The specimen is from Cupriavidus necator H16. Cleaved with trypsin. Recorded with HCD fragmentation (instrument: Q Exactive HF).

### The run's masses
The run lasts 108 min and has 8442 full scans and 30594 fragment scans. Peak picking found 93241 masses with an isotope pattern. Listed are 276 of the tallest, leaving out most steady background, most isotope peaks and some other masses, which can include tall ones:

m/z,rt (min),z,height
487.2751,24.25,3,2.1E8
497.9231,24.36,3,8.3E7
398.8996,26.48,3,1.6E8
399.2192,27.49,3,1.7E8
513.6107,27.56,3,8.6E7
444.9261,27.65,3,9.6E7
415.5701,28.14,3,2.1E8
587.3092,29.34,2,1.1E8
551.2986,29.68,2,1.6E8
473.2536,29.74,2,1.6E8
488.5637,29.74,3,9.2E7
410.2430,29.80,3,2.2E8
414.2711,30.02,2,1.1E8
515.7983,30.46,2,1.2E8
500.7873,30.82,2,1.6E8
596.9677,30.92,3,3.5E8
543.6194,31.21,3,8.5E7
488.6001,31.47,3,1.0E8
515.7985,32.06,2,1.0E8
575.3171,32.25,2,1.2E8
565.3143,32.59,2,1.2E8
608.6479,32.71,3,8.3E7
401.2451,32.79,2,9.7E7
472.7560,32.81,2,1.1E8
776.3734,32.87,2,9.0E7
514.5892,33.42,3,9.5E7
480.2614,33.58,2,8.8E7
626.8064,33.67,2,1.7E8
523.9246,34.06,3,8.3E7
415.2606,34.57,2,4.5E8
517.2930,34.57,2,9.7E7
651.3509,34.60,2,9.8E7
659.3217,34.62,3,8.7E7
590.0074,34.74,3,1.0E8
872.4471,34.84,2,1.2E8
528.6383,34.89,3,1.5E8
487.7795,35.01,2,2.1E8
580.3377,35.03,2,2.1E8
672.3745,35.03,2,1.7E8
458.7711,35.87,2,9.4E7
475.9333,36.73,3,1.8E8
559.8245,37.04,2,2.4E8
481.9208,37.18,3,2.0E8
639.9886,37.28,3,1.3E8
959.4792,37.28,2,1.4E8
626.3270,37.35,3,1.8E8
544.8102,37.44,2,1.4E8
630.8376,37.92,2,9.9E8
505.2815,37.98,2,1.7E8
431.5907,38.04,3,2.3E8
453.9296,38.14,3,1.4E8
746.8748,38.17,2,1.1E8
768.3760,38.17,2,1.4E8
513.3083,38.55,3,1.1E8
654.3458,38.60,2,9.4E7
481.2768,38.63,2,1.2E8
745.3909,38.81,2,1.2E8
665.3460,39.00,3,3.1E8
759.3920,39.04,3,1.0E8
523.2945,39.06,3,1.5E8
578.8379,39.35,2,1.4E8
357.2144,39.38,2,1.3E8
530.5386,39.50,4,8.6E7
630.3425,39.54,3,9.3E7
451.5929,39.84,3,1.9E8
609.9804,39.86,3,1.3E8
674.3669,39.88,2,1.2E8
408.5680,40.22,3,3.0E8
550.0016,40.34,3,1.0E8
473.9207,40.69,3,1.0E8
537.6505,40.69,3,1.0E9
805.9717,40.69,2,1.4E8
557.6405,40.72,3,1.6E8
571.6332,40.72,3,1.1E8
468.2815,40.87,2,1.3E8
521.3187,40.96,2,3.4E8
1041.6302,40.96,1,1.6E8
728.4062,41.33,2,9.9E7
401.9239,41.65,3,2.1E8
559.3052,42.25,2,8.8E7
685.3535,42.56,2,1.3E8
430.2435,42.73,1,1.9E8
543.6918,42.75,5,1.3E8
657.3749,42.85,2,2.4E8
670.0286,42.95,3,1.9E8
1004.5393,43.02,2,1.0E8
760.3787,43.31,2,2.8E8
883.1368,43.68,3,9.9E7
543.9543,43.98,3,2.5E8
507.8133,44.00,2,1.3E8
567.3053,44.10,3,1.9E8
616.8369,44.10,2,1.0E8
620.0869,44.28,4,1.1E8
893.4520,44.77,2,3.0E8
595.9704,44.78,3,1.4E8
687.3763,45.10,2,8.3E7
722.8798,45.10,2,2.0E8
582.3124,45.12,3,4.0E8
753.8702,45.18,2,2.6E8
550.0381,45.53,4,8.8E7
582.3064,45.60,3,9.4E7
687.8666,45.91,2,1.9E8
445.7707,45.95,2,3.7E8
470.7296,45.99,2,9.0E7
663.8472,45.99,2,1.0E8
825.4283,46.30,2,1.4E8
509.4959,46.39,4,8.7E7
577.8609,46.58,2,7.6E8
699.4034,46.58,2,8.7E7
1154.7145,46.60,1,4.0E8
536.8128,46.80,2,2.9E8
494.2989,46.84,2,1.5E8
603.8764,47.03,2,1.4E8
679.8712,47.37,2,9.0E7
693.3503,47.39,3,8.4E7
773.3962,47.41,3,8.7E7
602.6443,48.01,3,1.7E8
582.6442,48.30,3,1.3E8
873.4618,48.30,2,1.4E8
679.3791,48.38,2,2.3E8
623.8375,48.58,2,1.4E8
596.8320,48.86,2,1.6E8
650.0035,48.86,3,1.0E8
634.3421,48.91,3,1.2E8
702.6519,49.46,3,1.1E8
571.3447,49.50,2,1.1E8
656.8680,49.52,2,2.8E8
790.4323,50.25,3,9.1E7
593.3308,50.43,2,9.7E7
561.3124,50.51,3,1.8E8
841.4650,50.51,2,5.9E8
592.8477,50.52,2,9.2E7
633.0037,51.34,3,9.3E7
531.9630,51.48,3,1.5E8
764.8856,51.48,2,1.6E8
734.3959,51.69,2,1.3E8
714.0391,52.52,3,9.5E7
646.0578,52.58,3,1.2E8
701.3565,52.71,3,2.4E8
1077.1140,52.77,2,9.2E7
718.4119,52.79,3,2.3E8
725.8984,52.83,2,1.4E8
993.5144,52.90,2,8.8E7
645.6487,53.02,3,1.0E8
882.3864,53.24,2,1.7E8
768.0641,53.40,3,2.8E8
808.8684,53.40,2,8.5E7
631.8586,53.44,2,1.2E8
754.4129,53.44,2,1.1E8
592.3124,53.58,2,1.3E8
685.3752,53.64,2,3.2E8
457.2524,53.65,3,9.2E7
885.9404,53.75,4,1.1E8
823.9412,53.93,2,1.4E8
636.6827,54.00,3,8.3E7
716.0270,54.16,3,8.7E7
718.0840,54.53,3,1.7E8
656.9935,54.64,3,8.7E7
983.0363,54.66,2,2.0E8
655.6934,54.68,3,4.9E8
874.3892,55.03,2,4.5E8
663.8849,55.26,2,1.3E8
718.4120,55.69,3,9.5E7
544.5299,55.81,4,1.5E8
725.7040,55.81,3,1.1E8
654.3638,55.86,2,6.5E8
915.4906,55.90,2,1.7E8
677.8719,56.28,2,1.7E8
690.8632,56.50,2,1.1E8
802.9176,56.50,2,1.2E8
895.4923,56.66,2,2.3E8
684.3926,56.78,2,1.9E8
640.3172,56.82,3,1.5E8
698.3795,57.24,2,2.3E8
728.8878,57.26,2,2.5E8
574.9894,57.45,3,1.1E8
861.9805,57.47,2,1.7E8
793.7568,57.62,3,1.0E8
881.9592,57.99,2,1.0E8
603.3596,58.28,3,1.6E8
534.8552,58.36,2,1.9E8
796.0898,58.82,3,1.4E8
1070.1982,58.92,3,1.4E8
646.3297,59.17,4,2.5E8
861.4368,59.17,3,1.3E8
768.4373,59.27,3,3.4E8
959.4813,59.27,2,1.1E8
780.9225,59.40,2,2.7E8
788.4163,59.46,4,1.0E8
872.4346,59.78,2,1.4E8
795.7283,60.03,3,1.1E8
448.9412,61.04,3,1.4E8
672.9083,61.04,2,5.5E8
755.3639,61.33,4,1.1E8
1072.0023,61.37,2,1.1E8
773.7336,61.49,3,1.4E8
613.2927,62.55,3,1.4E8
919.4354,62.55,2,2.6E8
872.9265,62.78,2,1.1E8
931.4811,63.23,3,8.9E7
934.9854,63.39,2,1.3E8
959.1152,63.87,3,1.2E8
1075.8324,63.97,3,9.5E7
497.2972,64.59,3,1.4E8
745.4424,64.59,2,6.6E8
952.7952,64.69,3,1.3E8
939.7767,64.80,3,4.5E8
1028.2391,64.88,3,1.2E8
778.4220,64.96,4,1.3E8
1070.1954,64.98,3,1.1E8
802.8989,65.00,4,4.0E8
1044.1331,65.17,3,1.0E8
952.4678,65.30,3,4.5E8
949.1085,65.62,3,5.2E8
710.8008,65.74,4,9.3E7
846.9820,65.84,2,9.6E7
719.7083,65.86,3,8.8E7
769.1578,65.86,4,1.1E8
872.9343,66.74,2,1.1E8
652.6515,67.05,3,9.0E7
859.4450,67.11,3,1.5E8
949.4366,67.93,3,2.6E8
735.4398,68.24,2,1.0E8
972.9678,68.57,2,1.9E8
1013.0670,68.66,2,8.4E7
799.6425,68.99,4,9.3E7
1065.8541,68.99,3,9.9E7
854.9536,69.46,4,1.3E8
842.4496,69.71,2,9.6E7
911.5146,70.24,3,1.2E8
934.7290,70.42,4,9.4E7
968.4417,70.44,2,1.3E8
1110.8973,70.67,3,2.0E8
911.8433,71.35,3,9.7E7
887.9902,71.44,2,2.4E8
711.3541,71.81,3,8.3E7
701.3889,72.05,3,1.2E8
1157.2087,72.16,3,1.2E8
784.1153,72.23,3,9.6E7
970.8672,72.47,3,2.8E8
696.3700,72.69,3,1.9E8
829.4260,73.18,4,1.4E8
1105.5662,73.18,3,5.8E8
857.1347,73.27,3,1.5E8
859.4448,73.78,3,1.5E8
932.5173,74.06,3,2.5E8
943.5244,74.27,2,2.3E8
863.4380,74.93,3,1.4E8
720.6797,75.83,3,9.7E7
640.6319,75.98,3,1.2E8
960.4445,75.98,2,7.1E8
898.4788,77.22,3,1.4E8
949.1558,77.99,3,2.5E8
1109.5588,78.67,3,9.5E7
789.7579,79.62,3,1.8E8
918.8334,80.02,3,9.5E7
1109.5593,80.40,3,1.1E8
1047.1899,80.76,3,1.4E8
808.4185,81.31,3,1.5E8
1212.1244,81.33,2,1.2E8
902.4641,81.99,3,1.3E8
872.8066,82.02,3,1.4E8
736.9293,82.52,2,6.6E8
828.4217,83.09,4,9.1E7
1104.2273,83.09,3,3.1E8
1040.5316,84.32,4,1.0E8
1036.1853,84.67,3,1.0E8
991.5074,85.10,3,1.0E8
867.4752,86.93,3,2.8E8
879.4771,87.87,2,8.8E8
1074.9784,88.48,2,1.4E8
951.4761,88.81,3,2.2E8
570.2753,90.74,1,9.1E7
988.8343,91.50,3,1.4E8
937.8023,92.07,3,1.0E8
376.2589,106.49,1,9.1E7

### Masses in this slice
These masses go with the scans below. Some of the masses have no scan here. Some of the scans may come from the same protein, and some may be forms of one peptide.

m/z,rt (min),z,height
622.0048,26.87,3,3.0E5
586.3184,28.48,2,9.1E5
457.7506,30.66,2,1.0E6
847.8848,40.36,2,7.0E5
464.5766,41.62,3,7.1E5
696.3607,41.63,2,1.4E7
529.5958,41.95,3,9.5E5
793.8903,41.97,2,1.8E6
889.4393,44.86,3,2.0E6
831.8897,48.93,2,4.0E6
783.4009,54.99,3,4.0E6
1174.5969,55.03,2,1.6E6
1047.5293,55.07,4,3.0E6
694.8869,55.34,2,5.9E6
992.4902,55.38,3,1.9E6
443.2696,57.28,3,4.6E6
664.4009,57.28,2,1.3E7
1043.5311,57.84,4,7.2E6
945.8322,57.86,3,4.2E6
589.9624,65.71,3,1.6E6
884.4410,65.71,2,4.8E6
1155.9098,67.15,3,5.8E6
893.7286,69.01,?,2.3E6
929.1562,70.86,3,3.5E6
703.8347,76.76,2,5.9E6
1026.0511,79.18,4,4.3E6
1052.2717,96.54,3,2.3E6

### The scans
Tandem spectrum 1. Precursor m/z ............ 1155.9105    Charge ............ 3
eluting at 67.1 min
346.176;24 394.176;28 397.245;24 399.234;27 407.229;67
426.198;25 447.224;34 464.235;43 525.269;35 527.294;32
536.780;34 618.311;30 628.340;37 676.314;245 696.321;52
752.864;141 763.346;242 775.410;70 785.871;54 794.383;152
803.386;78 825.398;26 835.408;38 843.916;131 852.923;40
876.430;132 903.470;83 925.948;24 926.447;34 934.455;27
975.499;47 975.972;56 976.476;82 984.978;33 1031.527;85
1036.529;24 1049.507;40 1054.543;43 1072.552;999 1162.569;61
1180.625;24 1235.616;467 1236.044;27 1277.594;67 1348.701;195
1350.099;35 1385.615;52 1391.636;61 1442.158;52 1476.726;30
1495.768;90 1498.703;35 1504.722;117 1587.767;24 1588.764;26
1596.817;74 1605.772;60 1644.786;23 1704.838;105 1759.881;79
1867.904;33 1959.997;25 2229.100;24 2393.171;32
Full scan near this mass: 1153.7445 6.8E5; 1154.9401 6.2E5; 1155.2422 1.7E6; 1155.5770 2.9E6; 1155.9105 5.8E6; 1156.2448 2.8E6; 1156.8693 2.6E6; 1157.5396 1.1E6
Annotation:
464.235 y4
676.314 y6
763.346 y7
876.430 y8
975.499 y9
1072.552 y10
536.780 y10++
1235.616 y11
618.311 y11++
1348.701 y12
1495.768 y13
1596.817 y14
1759.881 y15
1959.997 y17
399.234 b3
527.294 b4
628.340 b5
775.410 b6
903.470 b7
1031.527 b8
1162.569 b9
1277.594 b10
1391.636 b11
696.321 b11++
1504.722 b12
752.864 b12++
1605.772 b13
803.386 b13++
1704.838 b14
852.923 b14++
1867.904 b15
934.455 b15++
984.978 b16++
2229.100 b18
1054.543 y10-H2O
1587.767 b13-H2O
794.383 b13-H2O++
843.916 b14-H2O++
925.948 b15-NH3++
975.972 b16-H2O++
1049.507 b17-H2O++
1476.726 a12
397.245 internal-PVLS
525.269 internal-YTFL
926.447 b15-NH3++ isotope
976.476 b16-H2O++ isotope
1588.764 b13-H2O isotope
Match: RIEQTFQQMDNITVYTFLYPVLSPDSETK selected as M+2 (0.99)
From: Thiol:disulfide interchange protein (H16_A3331, Q0K6H1)

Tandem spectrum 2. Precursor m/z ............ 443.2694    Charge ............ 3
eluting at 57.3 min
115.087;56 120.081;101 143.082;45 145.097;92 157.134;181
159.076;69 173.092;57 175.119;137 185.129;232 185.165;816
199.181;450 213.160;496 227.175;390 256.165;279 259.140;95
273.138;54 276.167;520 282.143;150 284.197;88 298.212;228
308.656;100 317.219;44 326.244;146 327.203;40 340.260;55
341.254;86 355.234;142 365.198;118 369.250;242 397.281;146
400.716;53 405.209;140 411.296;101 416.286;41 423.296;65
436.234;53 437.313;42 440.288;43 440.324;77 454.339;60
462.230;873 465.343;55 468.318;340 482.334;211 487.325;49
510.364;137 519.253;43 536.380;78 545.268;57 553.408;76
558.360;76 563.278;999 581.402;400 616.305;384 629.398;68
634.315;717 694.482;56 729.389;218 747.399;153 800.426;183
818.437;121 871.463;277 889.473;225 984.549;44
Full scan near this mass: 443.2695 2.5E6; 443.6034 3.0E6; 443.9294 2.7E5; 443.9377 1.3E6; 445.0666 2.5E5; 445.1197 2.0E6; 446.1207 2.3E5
Annotation:
175.119 y1
276.167 y2
405.209 y3
462.230 y4
563.278 y5
282.143 y5++
634.315 y6
747.399 y7
818.437 y8
889.473 y9
213.160 b2
326.244 b3
510.364 b5
581.402 b6
694.482 b7
259.140 y2-NH3
545.268 y5-H2O
273.138 y5-H2O++
616.305 y6-H2O
308.656 y6-H2O++
729.389 y7-H2O
365.198 y7-H2O++
800.426 y8-H2O
400.716 y8-H2O++
871.463 y9-H2O
436.234 y9-H2O++
984.549 y10-H2O
185.165 a2
553.408 a6
115.087 internal-AA-CO
143.082 internal-AA
145.097 internal-AT-CO
157.134 internal-LA-CO
159.076 internal-TG
173.092 internal-AT
185.129 internal-LA
199.181 internal-LL-CO
227.175 internal-LL
256.165 internal-LAA
298.212 internal-LLA
327.203 internal-AALA
340.260 internal-LLL
369.250 internal-LLAA
411.296 internal-LLLA
Match: VLLLAALATGETR (0.99)
From: 3-phosphoshikimate 1-carboxyvinyltransferase (aroA, Q0KDH9)

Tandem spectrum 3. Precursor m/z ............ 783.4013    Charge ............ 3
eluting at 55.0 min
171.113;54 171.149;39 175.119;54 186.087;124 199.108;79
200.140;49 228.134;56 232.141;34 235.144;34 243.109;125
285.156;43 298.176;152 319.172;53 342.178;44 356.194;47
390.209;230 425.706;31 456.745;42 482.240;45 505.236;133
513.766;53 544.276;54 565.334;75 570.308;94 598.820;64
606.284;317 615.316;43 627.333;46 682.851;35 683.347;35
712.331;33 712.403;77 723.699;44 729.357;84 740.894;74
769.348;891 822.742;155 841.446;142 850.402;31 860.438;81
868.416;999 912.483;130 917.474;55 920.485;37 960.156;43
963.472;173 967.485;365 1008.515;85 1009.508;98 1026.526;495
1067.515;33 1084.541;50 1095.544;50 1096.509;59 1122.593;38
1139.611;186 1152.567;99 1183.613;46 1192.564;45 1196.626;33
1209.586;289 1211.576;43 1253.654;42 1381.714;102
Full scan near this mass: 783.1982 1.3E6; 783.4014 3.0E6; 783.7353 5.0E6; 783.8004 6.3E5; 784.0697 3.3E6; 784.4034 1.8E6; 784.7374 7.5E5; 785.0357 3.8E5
Annotation:
175.119 y1
232.141 y2
319.172 y3
390.209 y4
505.236 y5
606.284 y6
769.348 y7
868.416 y8
967.485 y9
1095.544 y10
1152.567 y11
1209.586 y12
199.108 b2
298.176 b3
565.334 b6
712.403 b7
841.446 b8
912.483 b9
1026.526 b10
1139.611 b11
1196.626 b12
1253.654 b13
1381.714 b14
850.402 y8-H2O
425.706 y8-H2O++
1192.564 y12-NH3
1008.515 b10-H2O
1009.508 b10-NH3
1122.593 b11-NH3
171.113 a2
186.087 internal-AN
200.140 internal-NI-CO
228.134 internal-NI
243.109 internal-GGQ
285.156 internal-NIG
342.178 internal-NIGG
356.194 internal-ANIG
544.276 internal-PGLFE
615.316 internal-PGLFEA
Match: TPVPGLFEANIGGQVVYTDASGR (0.85) / PTVPGLFEANIGGQVVYTDASGR (0.10)
From: Thiol:disulfide interchange protein (H16_A3331, Q0K6H1)

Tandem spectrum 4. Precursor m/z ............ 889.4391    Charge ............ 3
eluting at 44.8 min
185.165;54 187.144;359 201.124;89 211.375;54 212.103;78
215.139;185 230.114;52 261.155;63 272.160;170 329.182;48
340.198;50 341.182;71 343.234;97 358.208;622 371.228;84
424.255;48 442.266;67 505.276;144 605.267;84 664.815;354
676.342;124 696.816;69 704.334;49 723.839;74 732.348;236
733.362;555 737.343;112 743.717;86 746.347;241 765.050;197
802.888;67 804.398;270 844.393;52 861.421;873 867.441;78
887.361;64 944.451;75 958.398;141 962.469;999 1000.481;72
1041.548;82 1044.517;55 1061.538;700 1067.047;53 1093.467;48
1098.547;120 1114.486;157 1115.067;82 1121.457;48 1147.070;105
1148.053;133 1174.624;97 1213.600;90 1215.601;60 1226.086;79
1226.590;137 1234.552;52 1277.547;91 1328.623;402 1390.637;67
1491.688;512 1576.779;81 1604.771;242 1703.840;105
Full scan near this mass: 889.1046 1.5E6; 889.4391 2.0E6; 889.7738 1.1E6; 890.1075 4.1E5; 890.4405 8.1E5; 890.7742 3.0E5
Annotation:
261.155 y2
358.208 y3
505.276 y4
676.342 y6
733.362 y7
804.398 y8
861.421 y9
962.469 y10
1061.538 y11
1174.624 y12
1148.053 y21++
1226.086 y23++
215.139 b2
272.160 b3
371.228 b4
442.266 b5
1041.548 b9
1213.600 b11
1328.623 b12
664.815 b12++
1491.688 b13
746.347 b13++
1604.771 b14
802.888 b14++
1703.840 b15
340.198 y3-H2O
341.182 y3-NH3
844.393 y9-NH3
944.451 y10-H2O
1044.517 y11-NH3
424.255 b5-H2O
737.343 b13-H2O++
187.144 a2
343.234 a4
1576.779 a14
201.124 internal-VT
212.103 internal-PN
230.114 internal-TGA
329.182 internal-VTGA
1226.590 y23++ isotope
Match: TLGVAWRQEGDDYIVTGAGGNFPNK selected as M+1 (0.99)
From: 3-phosphoshikimate 1-carboxyvinyltransferase (aroA, Q0KDH9)

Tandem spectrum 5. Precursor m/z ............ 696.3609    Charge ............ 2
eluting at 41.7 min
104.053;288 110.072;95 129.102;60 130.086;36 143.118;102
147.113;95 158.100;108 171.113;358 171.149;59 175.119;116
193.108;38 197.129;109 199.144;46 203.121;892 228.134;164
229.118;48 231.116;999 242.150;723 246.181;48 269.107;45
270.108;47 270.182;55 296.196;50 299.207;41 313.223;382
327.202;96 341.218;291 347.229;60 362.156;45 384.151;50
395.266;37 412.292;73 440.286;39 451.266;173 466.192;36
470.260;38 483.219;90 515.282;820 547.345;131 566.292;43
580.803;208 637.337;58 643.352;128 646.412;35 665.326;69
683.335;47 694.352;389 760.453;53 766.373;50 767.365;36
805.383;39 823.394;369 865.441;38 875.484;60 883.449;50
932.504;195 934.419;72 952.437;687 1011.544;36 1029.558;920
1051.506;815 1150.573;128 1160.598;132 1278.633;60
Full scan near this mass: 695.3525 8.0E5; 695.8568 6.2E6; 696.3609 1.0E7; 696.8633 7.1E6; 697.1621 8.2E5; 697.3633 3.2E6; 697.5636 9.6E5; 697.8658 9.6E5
Annotation:
175.119 y1
451.266 y3
566.292 y4
637.337 y5
694.352 y6
823.394 y7
952.437 y8
1051.506 y9
1150.573 y10
1278.633 y12
171.113 b2
242.150 b3
341.218 b4
440.286 b5
805.383 y7-H2O
934.419 y8-H2O
143.118 a2
313.223 a4
412.292 a5
228.134 internal-GAV
270.182 internal-AVV
327.202 internal-GAVV
Match: LGAVVEEGADYLR (0.99)
From: 3-phosphoshikimate 1-carboxyvinyltransferase (aroA, Q0KDH9)

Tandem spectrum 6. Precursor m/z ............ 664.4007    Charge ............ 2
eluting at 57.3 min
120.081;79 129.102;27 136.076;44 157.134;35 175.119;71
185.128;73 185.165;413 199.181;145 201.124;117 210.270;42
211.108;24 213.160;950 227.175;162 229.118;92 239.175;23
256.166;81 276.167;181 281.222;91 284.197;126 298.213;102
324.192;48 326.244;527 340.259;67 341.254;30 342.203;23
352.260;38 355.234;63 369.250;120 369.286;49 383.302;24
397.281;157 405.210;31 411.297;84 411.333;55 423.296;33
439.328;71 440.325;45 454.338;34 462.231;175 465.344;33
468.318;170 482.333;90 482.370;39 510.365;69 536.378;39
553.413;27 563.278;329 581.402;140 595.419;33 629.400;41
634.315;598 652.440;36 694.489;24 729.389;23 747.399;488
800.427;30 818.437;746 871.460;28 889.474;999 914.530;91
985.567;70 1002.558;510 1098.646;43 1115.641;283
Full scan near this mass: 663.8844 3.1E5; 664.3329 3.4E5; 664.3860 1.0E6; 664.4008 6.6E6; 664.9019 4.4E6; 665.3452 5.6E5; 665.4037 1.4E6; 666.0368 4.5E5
The same neutral mass as scan 2, in a different charge state and at about the same time. Shared peaks include scan 2's y2, y3, y4, y5, y6, y7, y8 and y9.
Annotation:
175.119 y1
276.167 y2
405.210 y3
462.231 y4
563.278 y5
634.315 y6
747.399 y7
818.437 y8
889.474 y9
1002.558 y10
1115.641 y11
213.160 b2
326.244 b3
439.328 b4
510.365 b5
581.402 b6
694.489 b7
729.389 y7-H2O
800.427 y8-H2O
871.460 y9-H2O
185.165 a2
411.333 a4
482.370 a5
157.134 internal-LA-CO
185.128 internal-LA
199.181 internal-LL-CO
227.175 internal-LL
256.166 internal-LAA
298.213 internal-LLA
340.259 internal-LLL
369.250 internal-LLAA
411.297 internal-LLLA
Match: VLLLAALATGETR (0.99)
From: 3-phosphoshikimate 1-carboxyvinyltransferase (aroA, Q0KDH9)
Further peaks fit a co-eluting peptide: EVLAGDIAAAVGLK [z=2] - b2 229.118, b3 342.203, y7 629.400, y10 914.530, y11 985.567, y12 1098.646

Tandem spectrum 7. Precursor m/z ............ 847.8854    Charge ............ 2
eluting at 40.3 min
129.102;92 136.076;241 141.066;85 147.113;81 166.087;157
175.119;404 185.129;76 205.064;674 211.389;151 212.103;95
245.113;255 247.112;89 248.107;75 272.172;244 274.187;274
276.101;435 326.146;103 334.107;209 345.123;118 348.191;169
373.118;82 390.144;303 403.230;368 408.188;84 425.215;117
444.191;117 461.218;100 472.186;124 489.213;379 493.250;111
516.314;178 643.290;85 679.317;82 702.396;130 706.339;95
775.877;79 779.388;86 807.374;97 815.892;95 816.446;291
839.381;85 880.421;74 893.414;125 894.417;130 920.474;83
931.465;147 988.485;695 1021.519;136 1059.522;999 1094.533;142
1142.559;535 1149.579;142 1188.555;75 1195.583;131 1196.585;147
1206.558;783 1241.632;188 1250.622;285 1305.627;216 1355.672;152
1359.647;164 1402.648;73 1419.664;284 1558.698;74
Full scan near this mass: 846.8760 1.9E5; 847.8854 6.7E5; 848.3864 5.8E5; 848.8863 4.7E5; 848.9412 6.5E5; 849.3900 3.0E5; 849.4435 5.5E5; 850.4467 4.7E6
Annotation:
175.119 y1
274.187 y2
403.230 y3
516.314 y4
702.396 y5
931.465 y7
988.485 y8
1059.522 y9
1206.558 y10
1305.627 y11
1419.664 y12
205.064 b2
276.101 b3
390.144 b4
489.213 b5
1142.559 y10-CH4SO
1188.555 y10-H2O
1241.632 y11-CH4SO
1355.672 y12-CH4SO
1402.648 y12-NH3
141.066 b2-CH4SO
212.103 b3-CH4SO
326.146 b4-CH4SO
373.118 b4-NH3
425.215 b5-CH4SO
472.186 b5-NH3
643.290 b7-CH4SO
248.107 a3
461.218 a5
247.112 internal-VM(+15.99)
Match: M(+15.99)GANVM(+15.99)AGDNWIEVR (0.99)
From: 3-phosphoshikimate 1-carboxyvinyltransferase (aroA, Q0KDH9)

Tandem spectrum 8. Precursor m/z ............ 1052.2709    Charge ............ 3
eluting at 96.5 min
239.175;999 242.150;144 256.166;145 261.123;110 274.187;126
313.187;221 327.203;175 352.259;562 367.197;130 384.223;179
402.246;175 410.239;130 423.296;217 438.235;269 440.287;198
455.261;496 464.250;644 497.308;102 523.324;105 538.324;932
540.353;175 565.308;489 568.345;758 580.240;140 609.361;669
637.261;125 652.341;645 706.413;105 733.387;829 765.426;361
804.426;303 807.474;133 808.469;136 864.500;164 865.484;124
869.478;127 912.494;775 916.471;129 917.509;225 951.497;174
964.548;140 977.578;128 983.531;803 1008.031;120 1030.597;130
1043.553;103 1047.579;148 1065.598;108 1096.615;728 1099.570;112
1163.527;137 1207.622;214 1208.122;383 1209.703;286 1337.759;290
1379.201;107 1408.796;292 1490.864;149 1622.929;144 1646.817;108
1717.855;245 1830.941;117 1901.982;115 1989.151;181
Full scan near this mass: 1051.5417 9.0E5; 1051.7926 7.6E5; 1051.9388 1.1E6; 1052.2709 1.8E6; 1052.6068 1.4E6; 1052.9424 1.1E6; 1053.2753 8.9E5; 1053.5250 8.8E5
Annotation: no assignments
Match: none found

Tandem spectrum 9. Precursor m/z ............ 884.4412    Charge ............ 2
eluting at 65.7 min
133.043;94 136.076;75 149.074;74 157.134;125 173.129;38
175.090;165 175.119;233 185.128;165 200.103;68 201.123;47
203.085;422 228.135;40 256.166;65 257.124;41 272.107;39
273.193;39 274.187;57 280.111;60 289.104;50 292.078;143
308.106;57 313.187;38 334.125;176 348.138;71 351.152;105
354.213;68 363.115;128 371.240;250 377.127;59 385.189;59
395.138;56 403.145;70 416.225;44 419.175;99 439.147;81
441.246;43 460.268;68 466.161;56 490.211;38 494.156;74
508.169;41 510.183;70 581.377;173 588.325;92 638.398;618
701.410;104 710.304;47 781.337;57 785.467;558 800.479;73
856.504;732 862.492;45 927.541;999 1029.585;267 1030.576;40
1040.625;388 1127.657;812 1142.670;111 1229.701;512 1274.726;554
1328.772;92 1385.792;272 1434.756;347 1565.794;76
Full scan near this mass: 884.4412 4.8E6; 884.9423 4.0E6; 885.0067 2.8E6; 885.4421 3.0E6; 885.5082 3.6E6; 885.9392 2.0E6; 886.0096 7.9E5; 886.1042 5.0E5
Annotation:
175.119 y1
274.187 y2
371.240 y3
581.377 y5
638.398 y6
785.467 y7
856.504 y8
927.541 y9
1040.625 y10
1127.657 y11
1274.726 y12
1434.756 y13
1565.794 y14
203.085 b2
334.125 b3
494.156 b4
354.213 y3-NH3
175.090 a2
466.161 a4
157.134 internal-LA-CO
173.129 internal-SL-CO
185.128 internal-LA
201.123 internal-SL
256.166 internal-LAA
280.111 internal-C(+57.02)F-CO
292.078 internal-MC(+57.02)
308.106 internal-C(+57.02)F
363.115 internal-AMC(+57.02)
377.127 internal-C(+57.02)FS-H2O
395.138 internal-C(+57.02)FS
439.147 internal-MC(+57.02)F
510.183 internal-AMC(+57.02)F
133.043 imm. C(cam)
Match: MAMC(+57.02)FSLAAFGPLPVR (0.99)
From: 3-phosphoshikimate 1-carboxyvinyltransferase (aroA, Q0KDH9)

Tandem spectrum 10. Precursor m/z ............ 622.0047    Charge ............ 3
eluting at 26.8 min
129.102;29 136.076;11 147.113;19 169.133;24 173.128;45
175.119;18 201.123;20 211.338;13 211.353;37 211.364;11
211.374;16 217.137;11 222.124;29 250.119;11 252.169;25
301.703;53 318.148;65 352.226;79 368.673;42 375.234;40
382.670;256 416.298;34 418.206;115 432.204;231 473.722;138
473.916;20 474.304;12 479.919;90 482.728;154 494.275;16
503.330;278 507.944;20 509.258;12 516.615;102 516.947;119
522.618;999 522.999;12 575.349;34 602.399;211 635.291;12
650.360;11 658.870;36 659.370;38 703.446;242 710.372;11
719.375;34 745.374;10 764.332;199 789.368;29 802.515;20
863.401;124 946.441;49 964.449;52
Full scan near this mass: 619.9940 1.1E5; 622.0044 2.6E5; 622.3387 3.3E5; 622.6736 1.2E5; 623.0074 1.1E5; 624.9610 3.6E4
Annotation: no assignments
Match: unassigned

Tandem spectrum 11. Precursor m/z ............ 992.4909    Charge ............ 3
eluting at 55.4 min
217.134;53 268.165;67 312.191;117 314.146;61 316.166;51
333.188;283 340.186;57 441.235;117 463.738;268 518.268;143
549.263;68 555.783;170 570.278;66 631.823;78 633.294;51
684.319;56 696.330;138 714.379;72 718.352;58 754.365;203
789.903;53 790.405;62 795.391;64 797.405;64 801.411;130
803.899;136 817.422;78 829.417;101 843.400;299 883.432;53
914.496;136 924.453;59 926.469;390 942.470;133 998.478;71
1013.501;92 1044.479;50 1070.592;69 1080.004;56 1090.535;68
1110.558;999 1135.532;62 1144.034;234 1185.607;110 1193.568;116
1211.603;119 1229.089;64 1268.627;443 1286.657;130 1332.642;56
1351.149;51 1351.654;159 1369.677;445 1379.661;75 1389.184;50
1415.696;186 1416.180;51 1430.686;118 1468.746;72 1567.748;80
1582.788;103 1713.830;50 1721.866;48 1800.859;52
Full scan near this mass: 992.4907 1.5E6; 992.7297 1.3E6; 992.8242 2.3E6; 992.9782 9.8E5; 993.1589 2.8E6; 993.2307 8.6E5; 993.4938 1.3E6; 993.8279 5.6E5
Annotation:
333.188 y3
549.263 y5
696.330 y6
843.400 y7
942.470 y8
1013.501 y9
1110.558 y10
555.783 y10++
1211.603 y11
1268.627 y12
1369.677 y13
1468.746 y14
1582.788 y15
1713.830 y16
1800.859 y17
1332.642 y25++
1389.184 y26++
312.191 b3
441.235 b4
570.278 b5
684.319 b6
797.405 b7
631.823 b12++
754.365 b14++
803.899 b15++
924.453 y8-H2O
1351.654 y13-H2O
795.391 b15-NH3++
268.165 internal-PAV
340.186 internal-PLE
Match: TPLEENLALGHSMNVTGTPAVFFTDGTR (0.99)
From: Thiol:disulfide interchange protein (H16_A3331, Q0K6H1)

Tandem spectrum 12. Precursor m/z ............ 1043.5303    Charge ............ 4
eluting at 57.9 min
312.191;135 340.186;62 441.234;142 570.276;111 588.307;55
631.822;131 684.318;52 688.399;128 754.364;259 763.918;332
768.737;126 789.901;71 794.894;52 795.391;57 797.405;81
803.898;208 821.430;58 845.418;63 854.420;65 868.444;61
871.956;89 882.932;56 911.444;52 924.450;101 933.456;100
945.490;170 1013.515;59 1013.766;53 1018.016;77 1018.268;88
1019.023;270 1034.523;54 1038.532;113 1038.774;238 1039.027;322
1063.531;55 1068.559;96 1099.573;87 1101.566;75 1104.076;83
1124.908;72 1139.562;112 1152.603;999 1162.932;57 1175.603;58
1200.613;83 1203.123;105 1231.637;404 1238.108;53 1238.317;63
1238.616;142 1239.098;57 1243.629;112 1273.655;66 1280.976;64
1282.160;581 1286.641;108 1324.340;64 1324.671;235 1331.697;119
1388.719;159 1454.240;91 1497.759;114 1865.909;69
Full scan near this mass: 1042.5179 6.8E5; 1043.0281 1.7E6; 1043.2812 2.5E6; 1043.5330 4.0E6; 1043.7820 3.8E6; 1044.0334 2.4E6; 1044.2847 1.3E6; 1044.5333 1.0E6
Annotation:
688.399 y6
1099.573 y11
763.918 y15++
821.430 y16++
871.956 y17++
1019.023 y19++
1068.559 y20++
1104.076 y21++
1152.603 y22++
768.737 y22+++
1203.123 y23++
1231.637 y24++
1282.160 y25++
1331.697 y26++
1388.719 y27++
1454.240 y28++
1497.759 y29++
1063.531 y31+++
1124.908 y33+++
1200.613 y35+++
1243.629 y36+++
1286.641 y37+++
1324.340 y38+++
312.191 b3
441.234 b4
570.276 b5
684.318 b6
797.405 b7
868.444 b8
1175.603 b11
588.307 b11++
631.822 b12++
754.364 b14++
803.898 b15++
854.420 b16++
882.932 b17++
1865.909 b18
933.456 b18++
1273.655 y25-NH3++
794.894 b15-H2O++
795.391 b15-NH3++
845.418 b16-H2O++
924.450 b18-H2O++
1038.774 precursor-NH3++++
340.186 internal-PLE
1039.027 precursor-NH3++++ isotope
1324.671 y38+++ isotope
Match: TPLEENLALGHSMNVTGTPAVFFTDGTRIPGAADVATLER selected as M+2 (0.98)
From: Thiol:disulfide interchange protein (H16_A3331, Q0K6H1)

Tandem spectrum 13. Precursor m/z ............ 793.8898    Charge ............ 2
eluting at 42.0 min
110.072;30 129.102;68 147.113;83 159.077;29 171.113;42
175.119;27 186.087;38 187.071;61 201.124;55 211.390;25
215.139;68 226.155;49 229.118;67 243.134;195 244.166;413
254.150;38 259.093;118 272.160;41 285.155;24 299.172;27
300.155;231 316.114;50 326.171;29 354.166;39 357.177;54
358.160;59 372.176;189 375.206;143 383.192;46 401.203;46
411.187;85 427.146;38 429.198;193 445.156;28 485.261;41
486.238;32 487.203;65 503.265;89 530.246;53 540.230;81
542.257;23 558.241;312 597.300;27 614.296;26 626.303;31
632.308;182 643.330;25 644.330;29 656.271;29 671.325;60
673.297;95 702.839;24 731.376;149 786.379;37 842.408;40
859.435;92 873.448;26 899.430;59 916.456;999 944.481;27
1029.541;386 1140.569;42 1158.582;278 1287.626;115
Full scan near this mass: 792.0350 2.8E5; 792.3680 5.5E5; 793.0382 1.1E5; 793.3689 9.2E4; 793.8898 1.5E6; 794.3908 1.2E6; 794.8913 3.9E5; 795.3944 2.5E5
Annotation:
147.113 y1
244.166 y2
375.206 y3
503.265 y4
632.308 y5
731.376 y6
859.435 y7
916.456 y8
1029.541 y9
1158.582 y10
1287.626 y11
187.071 b2
300.155 b3
429.198 b4
558.241 b5
671.325 b6
129.102 y1-H2O
226.155 y2-H2O
486.238 y4-NH3
614.296 y5-H2O
842.408 y7-NH3
899.430 y8-NH3
1140.569 y10-H2O
411.187 b4-H2O
540.230 b5-H2O
159.077 a2
272.160 a3
401.203 a4
530.246 a5
643.330 a6
171.113 internal-IG
186.087 internal-GQ
201.124 internal-DL-CO
215.139 internal-LE-CO
229.118 internal-DL
243.134 internal-LE
259.093 internal-EE
285.155 internal-GQV
299.172 internal-IGQ
354.166 internal-LEE-H2O
357.177 internal-QVE
358.160 internal-DLE
372.176 internal-LEE
485.261 internal-LEEI
487.203 internal-DLEE
Match: ADLEEIGQVEQMPK (0.99)
From: Translation initiation factor IF-3 (infC, A0AAE5ZCV1)

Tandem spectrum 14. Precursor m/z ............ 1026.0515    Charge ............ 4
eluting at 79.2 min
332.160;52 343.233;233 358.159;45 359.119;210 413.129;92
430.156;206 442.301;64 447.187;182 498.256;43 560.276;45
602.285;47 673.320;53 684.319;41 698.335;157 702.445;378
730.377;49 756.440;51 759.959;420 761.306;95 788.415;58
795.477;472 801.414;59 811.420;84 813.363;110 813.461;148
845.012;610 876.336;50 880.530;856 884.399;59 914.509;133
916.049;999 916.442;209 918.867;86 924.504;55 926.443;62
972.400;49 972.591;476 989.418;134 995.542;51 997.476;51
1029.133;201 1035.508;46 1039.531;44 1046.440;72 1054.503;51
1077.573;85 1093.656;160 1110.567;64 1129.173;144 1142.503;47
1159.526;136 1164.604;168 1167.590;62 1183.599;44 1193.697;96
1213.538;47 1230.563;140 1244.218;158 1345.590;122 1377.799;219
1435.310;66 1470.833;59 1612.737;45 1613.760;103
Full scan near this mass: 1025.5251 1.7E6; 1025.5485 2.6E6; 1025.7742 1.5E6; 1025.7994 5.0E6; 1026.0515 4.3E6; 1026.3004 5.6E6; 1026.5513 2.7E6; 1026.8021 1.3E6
Annotation:
702.445 y12++
759.959 y13++
795.477 y14++
845.012 y15++
880.530 y16++
916.049 y17++
972.591 y18++
1029.133 y19++
1093.656 y20++
1129.173 y21++
1193.697 y22++
1244.218 y23++
1377.799 y26++
918.867 y26+++
1435.310 y27++
1470.833 y28++
359.119 b3
430.156 b4
761.306 b7
876.336 b8
989.418 b9
1046.440 b10
1159.526 b11
1230.563 b12
1345.590 b13
1612.737 b16
413.129 b4-NH3
972.400 b9-NH3
1142.503 b11-NH3
1213.538 b12-NH3
332.160 internal-APY
447.187 internal-PYAD
498.256 internal-PGLTE
Match: DNEAPYADLGLADPGLTEAELLAAVADNPILLQRPVVVR selected as M+2 (0.99)
From: Arsenate reductase (arsC2, Q0K5S8)

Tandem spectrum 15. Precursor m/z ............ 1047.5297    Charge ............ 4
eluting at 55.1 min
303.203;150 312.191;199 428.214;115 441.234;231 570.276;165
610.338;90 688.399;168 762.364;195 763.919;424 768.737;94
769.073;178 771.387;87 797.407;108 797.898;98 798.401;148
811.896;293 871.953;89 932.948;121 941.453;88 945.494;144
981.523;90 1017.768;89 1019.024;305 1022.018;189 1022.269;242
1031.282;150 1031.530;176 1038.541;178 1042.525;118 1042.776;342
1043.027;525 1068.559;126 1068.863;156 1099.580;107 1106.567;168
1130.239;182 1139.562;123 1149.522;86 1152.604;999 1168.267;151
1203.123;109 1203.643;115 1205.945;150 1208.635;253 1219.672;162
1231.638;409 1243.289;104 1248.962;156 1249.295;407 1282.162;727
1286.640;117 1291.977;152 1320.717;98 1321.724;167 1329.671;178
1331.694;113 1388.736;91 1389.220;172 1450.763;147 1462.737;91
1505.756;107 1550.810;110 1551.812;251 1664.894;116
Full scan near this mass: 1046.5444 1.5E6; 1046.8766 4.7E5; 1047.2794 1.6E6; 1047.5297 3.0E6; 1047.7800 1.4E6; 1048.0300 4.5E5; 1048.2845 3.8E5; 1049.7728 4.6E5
Annotation:
688.399 y6
945.494 y9
1099.580 y11
763.919 y15++
871.953 y17++
1019.024 y19++
1068.559 y20++
1152.604 y22++
768.737 y22+++
1203.123 y23++
1231.638 y24++
1282.162 y25++
1331.694 y26++
1505.756 y29++
1068.863 y31+++
1106.567 y32+++
1130.239 y33+++
1205.945 y35+++
1248.962 y36+++
1291.977 y37+++
1329.671 y38+++
312.191 b3
441.234 b4
570.276 b5
797.407 b7
981.523 b9
1038.541 b10
762.364 b14++
811.896 b15++
941.453 b18++
932.948 b18-NH3++
1139.562 b22-H2O++
1042.525 precursor-H2O++++
1042.776 precursor-NH3++++
428.214 internal-ENLA
769.073 y22+++ isotope
1043.027 precursor-NH3++++ isotope
1249.295 y36+++ isotope
Match: TPLEENLALGHSM(+15.99)NVTGTPAVFFTDGTRIPGAADVATLER selected as M+2 (0.98)
From: Thiol:disulfide interchange protein (H16_A3331, Q0K6H1)

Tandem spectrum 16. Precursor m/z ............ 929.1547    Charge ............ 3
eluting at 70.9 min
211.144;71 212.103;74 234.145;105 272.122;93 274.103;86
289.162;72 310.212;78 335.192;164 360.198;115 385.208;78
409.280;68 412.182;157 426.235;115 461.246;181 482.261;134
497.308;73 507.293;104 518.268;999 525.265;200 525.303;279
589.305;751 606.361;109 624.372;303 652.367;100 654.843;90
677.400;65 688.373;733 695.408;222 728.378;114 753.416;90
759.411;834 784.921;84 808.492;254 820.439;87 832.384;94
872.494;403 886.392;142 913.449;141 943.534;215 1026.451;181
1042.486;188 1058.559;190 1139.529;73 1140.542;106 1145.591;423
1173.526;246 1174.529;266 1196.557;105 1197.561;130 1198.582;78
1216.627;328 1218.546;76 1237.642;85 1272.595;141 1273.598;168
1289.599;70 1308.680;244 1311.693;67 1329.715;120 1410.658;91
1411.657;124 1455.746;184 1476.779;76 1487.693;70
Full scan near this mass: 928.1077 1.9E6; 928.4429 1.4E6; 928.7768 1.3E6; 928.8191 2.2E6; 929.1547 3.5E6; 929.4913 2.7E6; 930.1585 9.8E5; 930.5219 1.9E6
Annotation: no assignments
Match: no reliable match

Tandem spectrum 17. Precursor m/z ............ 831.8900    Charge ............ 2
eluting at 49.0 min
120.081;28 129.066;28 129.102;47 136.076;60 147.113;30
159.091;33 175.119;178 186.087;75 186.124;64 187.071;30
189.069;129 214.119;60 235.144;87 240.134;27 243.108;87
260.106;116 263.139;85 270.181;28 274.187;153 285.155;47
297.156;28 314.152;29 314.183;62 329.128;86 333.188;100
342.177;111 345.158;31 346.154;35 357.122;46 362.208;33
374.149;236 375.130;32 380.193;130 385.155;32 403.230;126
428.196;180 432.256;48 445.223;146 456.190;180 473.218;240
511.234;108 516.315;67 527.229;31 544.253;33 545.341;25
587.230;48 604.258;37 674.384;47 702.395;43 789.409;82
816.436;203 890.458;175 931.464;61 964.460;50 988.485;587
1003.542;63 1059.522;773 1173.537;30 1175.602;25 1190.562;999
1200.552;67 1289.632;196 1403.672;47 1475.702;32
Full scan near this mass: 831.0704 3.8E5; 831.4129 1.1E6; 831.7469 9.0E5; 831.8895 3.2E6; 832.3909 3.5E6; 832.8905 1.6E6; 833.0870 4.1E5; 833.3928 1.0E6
Against scan 7, the neutral mass is about 31.99 Da lighter. Shared peaks include that scan's y1, y2, y3, y4, y5, y7, y8 and y9.
Annotation:
175.119 y1
274.187 y2
403.230 y3
516.315 y4
702.395 y5
816.436 y6
931.464 y7
988.485 y8
1059.522 y9
1190.562 y10
1289.632 y11
1403.672 y12
189.069 b2
260.106 b3
374.149 b4
473.218 b5
604.258 b6
1173.537 y10-NH3
357.122 b4-NH3
456.190 b5-NH3
587.230 b6-NH3
346.154 a4
445.223 a5
129.066 internal-GA
186.087 internal-AN
186.124 internal-NV-CO
214.119 internal-NV
243.108 internal-GAN
285.155 internal-ANV
342.177 internal-GANV
345.158 internal-NVM
159.091 imm. W
Match: MGANVMAGDNWIEVR (0.99)
From: 3-phosphoshikimate 1-carboxyvinyltransferase (aroA, Q0KDH9)
Further peaks fit a co-eluting peptide: YVVAQANATVDADGNLTDELVSAR [z=3] - b2 263.139, y3 333.188, b3 362.208, y4 432.256, y5 545.341, y6 674.384, y7 789.409, y8 890.458, y9 1003.542, y14 1475.702

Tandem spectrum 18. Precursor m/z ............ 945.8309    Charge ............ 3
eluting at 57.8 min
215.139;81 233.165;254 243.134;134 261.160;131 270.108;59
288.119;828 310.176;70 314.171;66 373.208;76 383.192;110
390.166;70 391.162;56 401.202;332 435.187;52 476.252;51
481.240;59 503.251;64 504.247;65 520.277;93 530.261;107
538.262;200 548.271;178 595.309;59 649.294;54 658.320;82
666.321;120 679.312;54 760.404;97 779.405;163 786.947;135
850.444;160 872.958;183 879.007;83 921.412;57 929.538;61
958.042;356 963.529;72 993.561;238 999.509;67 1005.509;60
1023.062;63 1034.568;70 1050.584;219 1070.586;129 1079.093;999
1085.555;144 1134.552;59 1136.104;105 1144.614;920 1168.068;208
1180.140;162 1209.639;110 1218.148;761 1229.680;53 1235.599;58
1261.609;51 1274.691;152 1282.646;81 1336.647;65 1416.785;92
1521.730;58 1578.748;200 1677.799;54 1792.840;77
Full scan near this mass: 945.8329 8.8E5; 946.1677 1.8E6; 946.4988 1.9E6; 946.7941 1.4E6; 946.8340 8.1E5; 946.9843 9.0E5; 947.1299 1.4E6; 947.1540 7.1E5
Annotation:
310.176 y2
481.240 y4
538.262 y5
666.321 y6
779.405 y7
850.444 y8
963.529 y9
1034.568 y10
1416.785 y14
786.947 y15++
879.007 y17++
929.538 y18++
958.042 y19++
993.561 y20++
1050.584 y21++
1079.093 y22++
1144.614 y23++
1218.148 y24++
1274.691 y25++
288.119 b3
401.202 b4
548.271 b5
679.312 b6
921.412 b9
649.294 y6-NH3
595.309 y12-NH3++
1070.586 y22-NH3++
1136.104 y23-NH3++
1209.639 y24-NH3++
270.108 b3-H2O
383.192 b4-H2O
530.261 b5-H2O
373.208 a4
520.277 a5
215.139 internal-LT
233.165 internal-LF-CO
243.134 internal-EL
261.160 internal-LF
314.171 internal-AEL
Match: SAELFMGNAGTAIRPLTAALALQGGNYK (0.99)
From: 3-phosphoshikimate 1-carboxyvinyltransferase (aroA, Q0KDH9)

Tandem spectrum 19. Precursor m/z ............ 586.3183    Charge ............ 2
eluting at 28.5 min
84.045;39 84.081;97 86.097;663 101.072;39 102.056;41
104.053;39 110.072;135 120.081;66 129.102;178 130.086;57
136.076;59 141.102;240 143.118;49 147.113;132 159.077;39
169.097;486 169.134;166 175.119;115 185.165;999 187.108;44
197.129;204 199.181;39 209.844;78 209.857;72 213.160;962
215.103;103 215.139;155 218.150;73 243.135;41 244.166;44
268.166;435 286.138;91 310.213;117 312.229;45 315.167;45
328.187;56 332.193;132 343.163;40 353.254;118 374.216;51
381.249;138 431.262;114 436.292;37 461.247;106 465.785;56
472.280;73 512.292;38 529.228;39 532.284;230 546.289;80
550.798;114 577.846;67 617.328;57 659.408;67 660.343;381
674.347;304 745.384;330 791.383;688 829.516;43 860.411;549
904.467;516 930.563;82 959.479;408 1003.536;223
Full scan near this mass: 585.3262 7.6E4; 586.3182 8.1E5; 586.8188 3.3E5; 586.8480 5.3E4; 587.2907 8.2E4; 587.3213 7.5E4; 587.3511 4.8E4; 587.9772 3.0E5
Annotation:
147.113 y1
218.150 y2
332.193 y3
431.262 y4
546.289 y5
617.328 y6
674.347 y7
745.384 y8
860.411 y9
959.479 y10
213.160 b2
312.229 b3
129.102 y1-H2O
130.086 y1-NH3
315.167 y3-NH3
185.165 a2
187.108 internal-VD-CO
215.103 internal-VD
286.138 internal-VDA
328.187 internal-LVD
343.163 internal-VDAG
84.081 imm. K-NH3
86.097 imm. L/I
Match: VLVDAGADVNAK (0.99)
From: Ankyrin repeat domain-containing protein (arp4, Q0K334)

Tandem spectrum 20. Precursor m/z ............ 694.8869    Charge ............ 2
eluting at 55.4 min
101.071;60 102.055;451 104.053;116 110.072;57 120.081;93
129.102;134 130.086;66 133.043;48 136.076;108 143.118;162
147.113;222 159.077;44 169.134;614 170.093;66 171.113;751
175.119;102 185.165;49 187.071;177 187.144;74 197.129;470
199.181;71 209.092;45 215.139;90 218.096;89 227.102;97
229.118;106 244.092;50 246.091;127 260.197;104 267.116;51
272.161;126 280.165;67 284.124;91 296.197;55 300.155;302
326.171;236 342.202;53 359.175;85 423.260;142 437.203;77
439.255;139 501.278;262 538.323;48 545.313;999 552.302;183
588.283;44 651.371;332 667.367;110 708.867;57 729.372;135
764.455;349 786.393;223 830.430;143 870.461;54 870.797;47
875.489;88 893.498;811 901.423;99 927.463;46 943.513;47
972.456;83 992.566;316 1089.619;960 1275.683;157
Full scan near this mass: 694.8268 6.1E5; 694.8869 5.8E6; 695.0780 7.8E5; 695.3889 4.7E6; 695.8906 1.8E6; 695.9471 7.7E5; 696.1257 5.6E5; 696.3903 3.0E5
Annotation:
147.113 y1
260.197 y2
423.260 y3
552.302 y4
651.371 y5
764.455 y6
893.498 y7
992.566 y8
1089.619 y9
545.313 y9++
1275.683 y11
171.113 b2
300.155 b3
129.102 y1-H2O
130.086 y1-NH3
875.489 y7-H2O
143.118 a2
272.161 a3
159.077 internal-GE-CO
169.134 internal-PV-CO
187.071 internal-GE
197.129 internal-PV
209.092 internal-EP-H2O
227.102 internal-EP
229.118 internal-VE
284.124 internal-GEP
326.171 internal-EPV
342.202 internal-VEI
439.255 internal-PVEI
538.323 internal-PVEIV
667.367 internal-PVEIVE
102.055 imm. E
136.076 imm. Y
Match: LGEPVEIVEYLK (0.99)
From: Arsenate reductase (arsC2, Q0K5S8)
Further peaks fit a co-eluting peptide: NMITGAAQMDGAILVC(+57.02)SAADGPMPQTR [z=4] - y1 175.119, b2 246.091, b3 359.175, y4 501.278, b6 588.283, y6 729.372, y7 786.393, y8 901.423, y9 972.456

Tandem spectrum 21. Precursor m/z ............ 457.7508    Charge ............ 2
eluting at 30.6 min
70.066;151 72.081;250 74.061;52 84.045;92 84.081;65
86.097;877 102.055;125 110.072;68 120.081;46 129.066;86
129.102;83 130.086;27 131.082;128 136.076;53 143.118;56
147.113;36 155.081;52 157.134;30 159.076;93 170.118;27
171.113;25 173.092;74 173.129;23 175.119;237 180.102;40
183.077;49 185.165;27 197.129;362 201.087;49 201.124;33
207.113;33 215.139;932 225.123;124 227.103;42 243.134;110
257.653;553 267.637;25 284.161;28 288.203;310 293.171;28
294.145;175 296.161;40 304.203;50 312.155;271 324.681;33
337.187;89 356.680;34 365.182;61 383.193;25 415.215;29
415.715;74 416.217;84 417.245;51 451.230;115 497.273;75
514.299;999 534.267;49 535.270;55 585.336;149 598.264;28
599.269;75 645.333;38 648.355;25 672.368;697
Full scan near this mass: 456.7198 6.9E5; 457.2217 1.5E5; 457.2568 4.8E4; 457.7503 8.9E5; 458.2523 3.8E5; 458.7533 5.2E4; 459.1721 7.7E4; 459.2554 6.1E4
Annotation:
175.119 y1
288.203 y2
417.245 y3
514.299 y4
257.653 y4++
585.336 y5
293.171 y5++
672.368 y6
243.134 b2
497.273 y4-NH3
225.123 b2-H2O
312.155 b3-H2O
383.193 b4-H2O
102.055 a1
215.139 a2
131.082 internal-SA-CO
159.076 internal-SA
173.129 internal-IS-CO
201.124 internal-IS
227.103 internal-PE
70.066 imm. P
84.045 imm. E-H2O
86.097 imm. L/I
Match: EISAPELR (0.99)
From: Translation initiation factor IF-3 (infC, A0AAE5ZCV1)

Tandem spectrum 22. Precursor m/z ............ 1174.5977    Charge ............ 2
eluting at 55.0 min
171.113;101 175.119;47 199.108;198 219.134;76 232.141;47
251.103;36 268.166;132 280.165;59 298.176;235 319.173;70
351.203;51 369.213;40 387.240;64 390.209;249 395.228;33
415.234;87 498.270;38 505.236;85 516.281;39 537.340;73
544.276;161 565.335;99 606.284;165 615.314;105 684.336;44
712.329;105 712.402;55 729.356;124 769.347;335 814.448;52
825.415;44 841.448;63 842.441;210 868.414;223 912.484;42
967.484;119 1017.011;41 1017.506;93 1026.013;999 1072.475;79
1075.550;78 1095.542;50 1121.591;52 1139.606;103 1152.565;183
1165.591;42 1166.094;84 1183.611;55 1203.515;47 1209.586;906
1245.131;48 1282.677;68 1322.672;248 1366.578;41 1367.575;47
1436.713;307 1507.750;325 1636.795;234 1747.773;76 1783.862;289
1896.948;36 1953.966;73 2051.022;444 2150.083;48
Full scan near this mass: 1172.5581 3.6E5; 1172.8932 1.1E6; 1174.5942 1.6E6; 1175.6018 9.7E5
The same neutral mass as scan 3, at another charge and at about the same time. The peaks in common include scan 3's y5, y6, y7, y8, y9, y10, y11 and y12.
Annotation:
175.119 y1
232.141 y2
319.173 y3
390.209 y4
505.236 y5
606.284 y6
769.347 y7
868.414 y8
967.484 y9
1095.542 y10
1152.565 y11
1209.586 y12
1322.672 y13
1436.713 y14
1507.750 y15
1636.795 y16
1783.862 y17
1896.948 y18
1953.966 y19
2051.022 y20
1026.013 y20++
2150.083 y21
1075.550 y21++
199.108 b2
298.176 b3
395.228 b4
565.335 b6
712.402 b7
841.448 b8
912.484 b9
1139.606 b11
1017.011 y20-H2O++
1017.506 y20-NH3++
280.165 b3-H2O
1121.591 b11-H2O
171.113 a2
537.340 a6
1165.591 precursor-H2O++
1166.094 precursor-NH3++
268.166 internal-PGL
351.203 internal-PVPG
415.234 internal-PGLF
544.276 internal-PGLFE
615.314 internal-PGLFEA
Match: TPVPGLFEANIGGQVVYTDASGR (0.99)
From: Thiol:disulfide interchange protein (H16_A3331, Q0K6H1)

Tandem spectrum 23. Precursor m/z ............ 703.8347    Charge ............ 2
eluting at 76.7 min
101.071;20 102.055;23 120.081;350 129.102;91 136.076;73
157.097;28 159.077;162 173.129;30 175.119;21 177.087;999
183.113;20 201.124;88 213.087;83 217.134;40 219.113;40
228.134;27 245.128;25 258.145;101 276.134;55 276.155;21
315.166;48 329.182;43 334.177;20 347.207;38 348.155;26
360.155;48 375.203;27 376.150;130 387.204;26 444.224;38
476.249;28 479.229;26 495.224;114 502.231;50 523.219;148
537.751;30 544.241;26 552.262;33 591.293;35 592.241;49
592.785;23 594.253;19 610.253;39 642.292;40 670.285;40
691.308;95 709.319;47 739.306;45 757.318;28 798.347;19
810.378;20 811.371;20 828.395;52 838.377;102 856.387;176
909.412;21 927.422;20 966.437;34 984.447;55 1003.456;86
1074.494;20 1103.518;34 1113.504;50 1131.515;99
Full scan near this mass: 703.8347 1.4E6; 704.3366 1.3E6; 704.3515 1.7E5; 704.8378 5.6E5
Annotation:
177.087 y2
276.155 y3
245.128 b2
360.155 b3
523.219 b4
670.285 b5
757.318 b6
856.387 b7
1003.456 b8
1074.494 b9
1131.515 b10
159.077 y2-H2O
258.145 y3-H2O
315.166 y4-H2O
739.306 b6-H2O
838.377 b7-H2O
1113.504 b10-H2O
217.134 a2
495.224 a4
642.292 a5
828.395 a7
1103.518 a10
129.102 internal-GV-CO
157.097 internal-GV
173.129 internal-VT-CO
183.113 internal-VT-H2O
201.124 internal-VT
213.087 internal-PD
219.113 internal-FA
228.134 internal-AGV
276.134 internal-FAG
329.182 internal-AGVT
334.177 internal-FSV
375.203 internal-VFAG
376.150 internal-PDY
610.253 internal-PDYFS
709.319 internal-PDYFSV
120.081 imm. F
136.076 imm. Y
Match: FPDYFSVFAGVTG (0.99)
From: 3-phosphoshikimate 1-carboxyvinyltransferase (aroA, Q0KDH9)

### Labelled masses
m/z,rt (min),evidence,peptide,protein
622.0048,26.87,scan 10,unassigned,-
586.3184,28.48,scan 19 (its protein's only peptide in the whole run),VLVDAGADVNAK,arp4 (rests on one peptide)
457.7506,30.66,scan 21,EISAPELR,infC
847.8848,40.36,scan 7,M(+15.99)GANVM(+15.99)AGDNWIEVR,aroA
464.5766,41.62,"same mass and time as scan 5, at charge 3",LGAVVEEGADYLR,aroA
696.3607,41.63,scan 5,LGAVVEEGADYLR,aroA
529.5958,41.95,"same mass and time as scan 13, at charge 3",ADLEEIGQVEQMPK,infC
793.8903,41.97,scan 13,ADLEEIGQVEQMPK,infC
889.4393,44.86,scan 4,TLGVAWRQEGDDYIVTGAGGNFPNK selected as M+1,aroA
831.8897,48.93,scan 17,MGANVMAGDNWIEVR,aroA
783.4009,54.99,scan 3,TPVPGLFEANIGGQVVYTDASGR,Thiol:disulfide interchange protein (Q0K6H1)
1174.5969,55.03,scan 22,TPVPGLFEANIGGQVVYTDASGR,Thiol:disulfide interchange protein (Q0K6H1)
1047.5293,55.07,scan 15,TPLEENLALGHSM(+15.99)NVTGTPAVFFTDGTRIPGAADVATLER selected as M+2,Thiol:disulfide interchange protein (Q0K6H1)
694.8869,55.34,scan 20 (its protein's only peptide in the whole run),LGEPVEIVEYLK,arsC2 (rests on one peptide)
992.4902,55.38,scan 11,TPLEENLALGHSMNVTGTPAVFFTDGTR,Thiol:disulfide interchange protein (Q0K6H1)
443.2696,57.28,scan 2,VLLLAALATGETR,aroA
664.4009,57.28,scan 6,VLLLAALATGETR,aroA
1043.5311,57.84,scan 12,TPLEENLALGHSMNVTGTPAVFFTDGTRIPGAADVATLER selected as M+2,Thiol:disulfide interchange protein (Q0K6H1)
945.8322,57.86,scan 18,SAELFMGNAGTAIRPLTAALALQGGNYK,aroA
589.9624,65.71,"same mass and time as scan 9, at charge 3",MAMC(+57.02)FSLAAFGPLPVR,aroA
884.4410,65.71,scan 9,MAMC(+57.02)FSLAAFGPLPVR,aroA
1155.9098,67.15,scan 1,RIEQTFQQMDNITVYTFLYPVLSPDSETK selected as M+2,Thiol:disulfide interchange protein (Q0K6H1)
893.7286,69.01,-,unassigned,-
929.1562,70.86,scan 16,unassigned,-
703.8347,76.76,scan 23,FPDYFSVFAGVTG,aroA
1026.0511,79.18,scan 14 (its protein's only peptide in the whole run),DNEAPYADLGLADPGLTEAELLAAVADNPILLQRPVVVR selected as M+2,arsC2 (rests on one peptide)
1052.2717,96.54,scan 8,unassigned,-

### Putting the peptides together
- Scans 1, 3, 11, 12, 15 and 22: 4 peptides of Thiol:disulfide interchange protein (H16_A3331, Q0K6H1). These scans cover residues 62-84, 146-174 and 206-245 of its 252 residues.
- Scans 2, 4, 5, 6, 7, 9, 17, 18 and 23: 7 peptides of 3-phosphoshikimate 1-carboxyvinyltransferase (aroA, Q0KDH9). These scans cover residues 28-40, 59-111, 285-299, 362-374, 396-411 and 422-434 of its 434 residues.
- Scans 13 and 21: 2 peptides of Translation initiation factor IF-3 (infC, A0AAE5ZCV1). These scans cover residues 12-19 and 144-157 of its 173 residues.
- Scans 14 and 20: 2 peptides of Arsenate reductase (arsC2, Q0K5S8). These scans cover residues 27-38 and 63-101 of its 119 residues.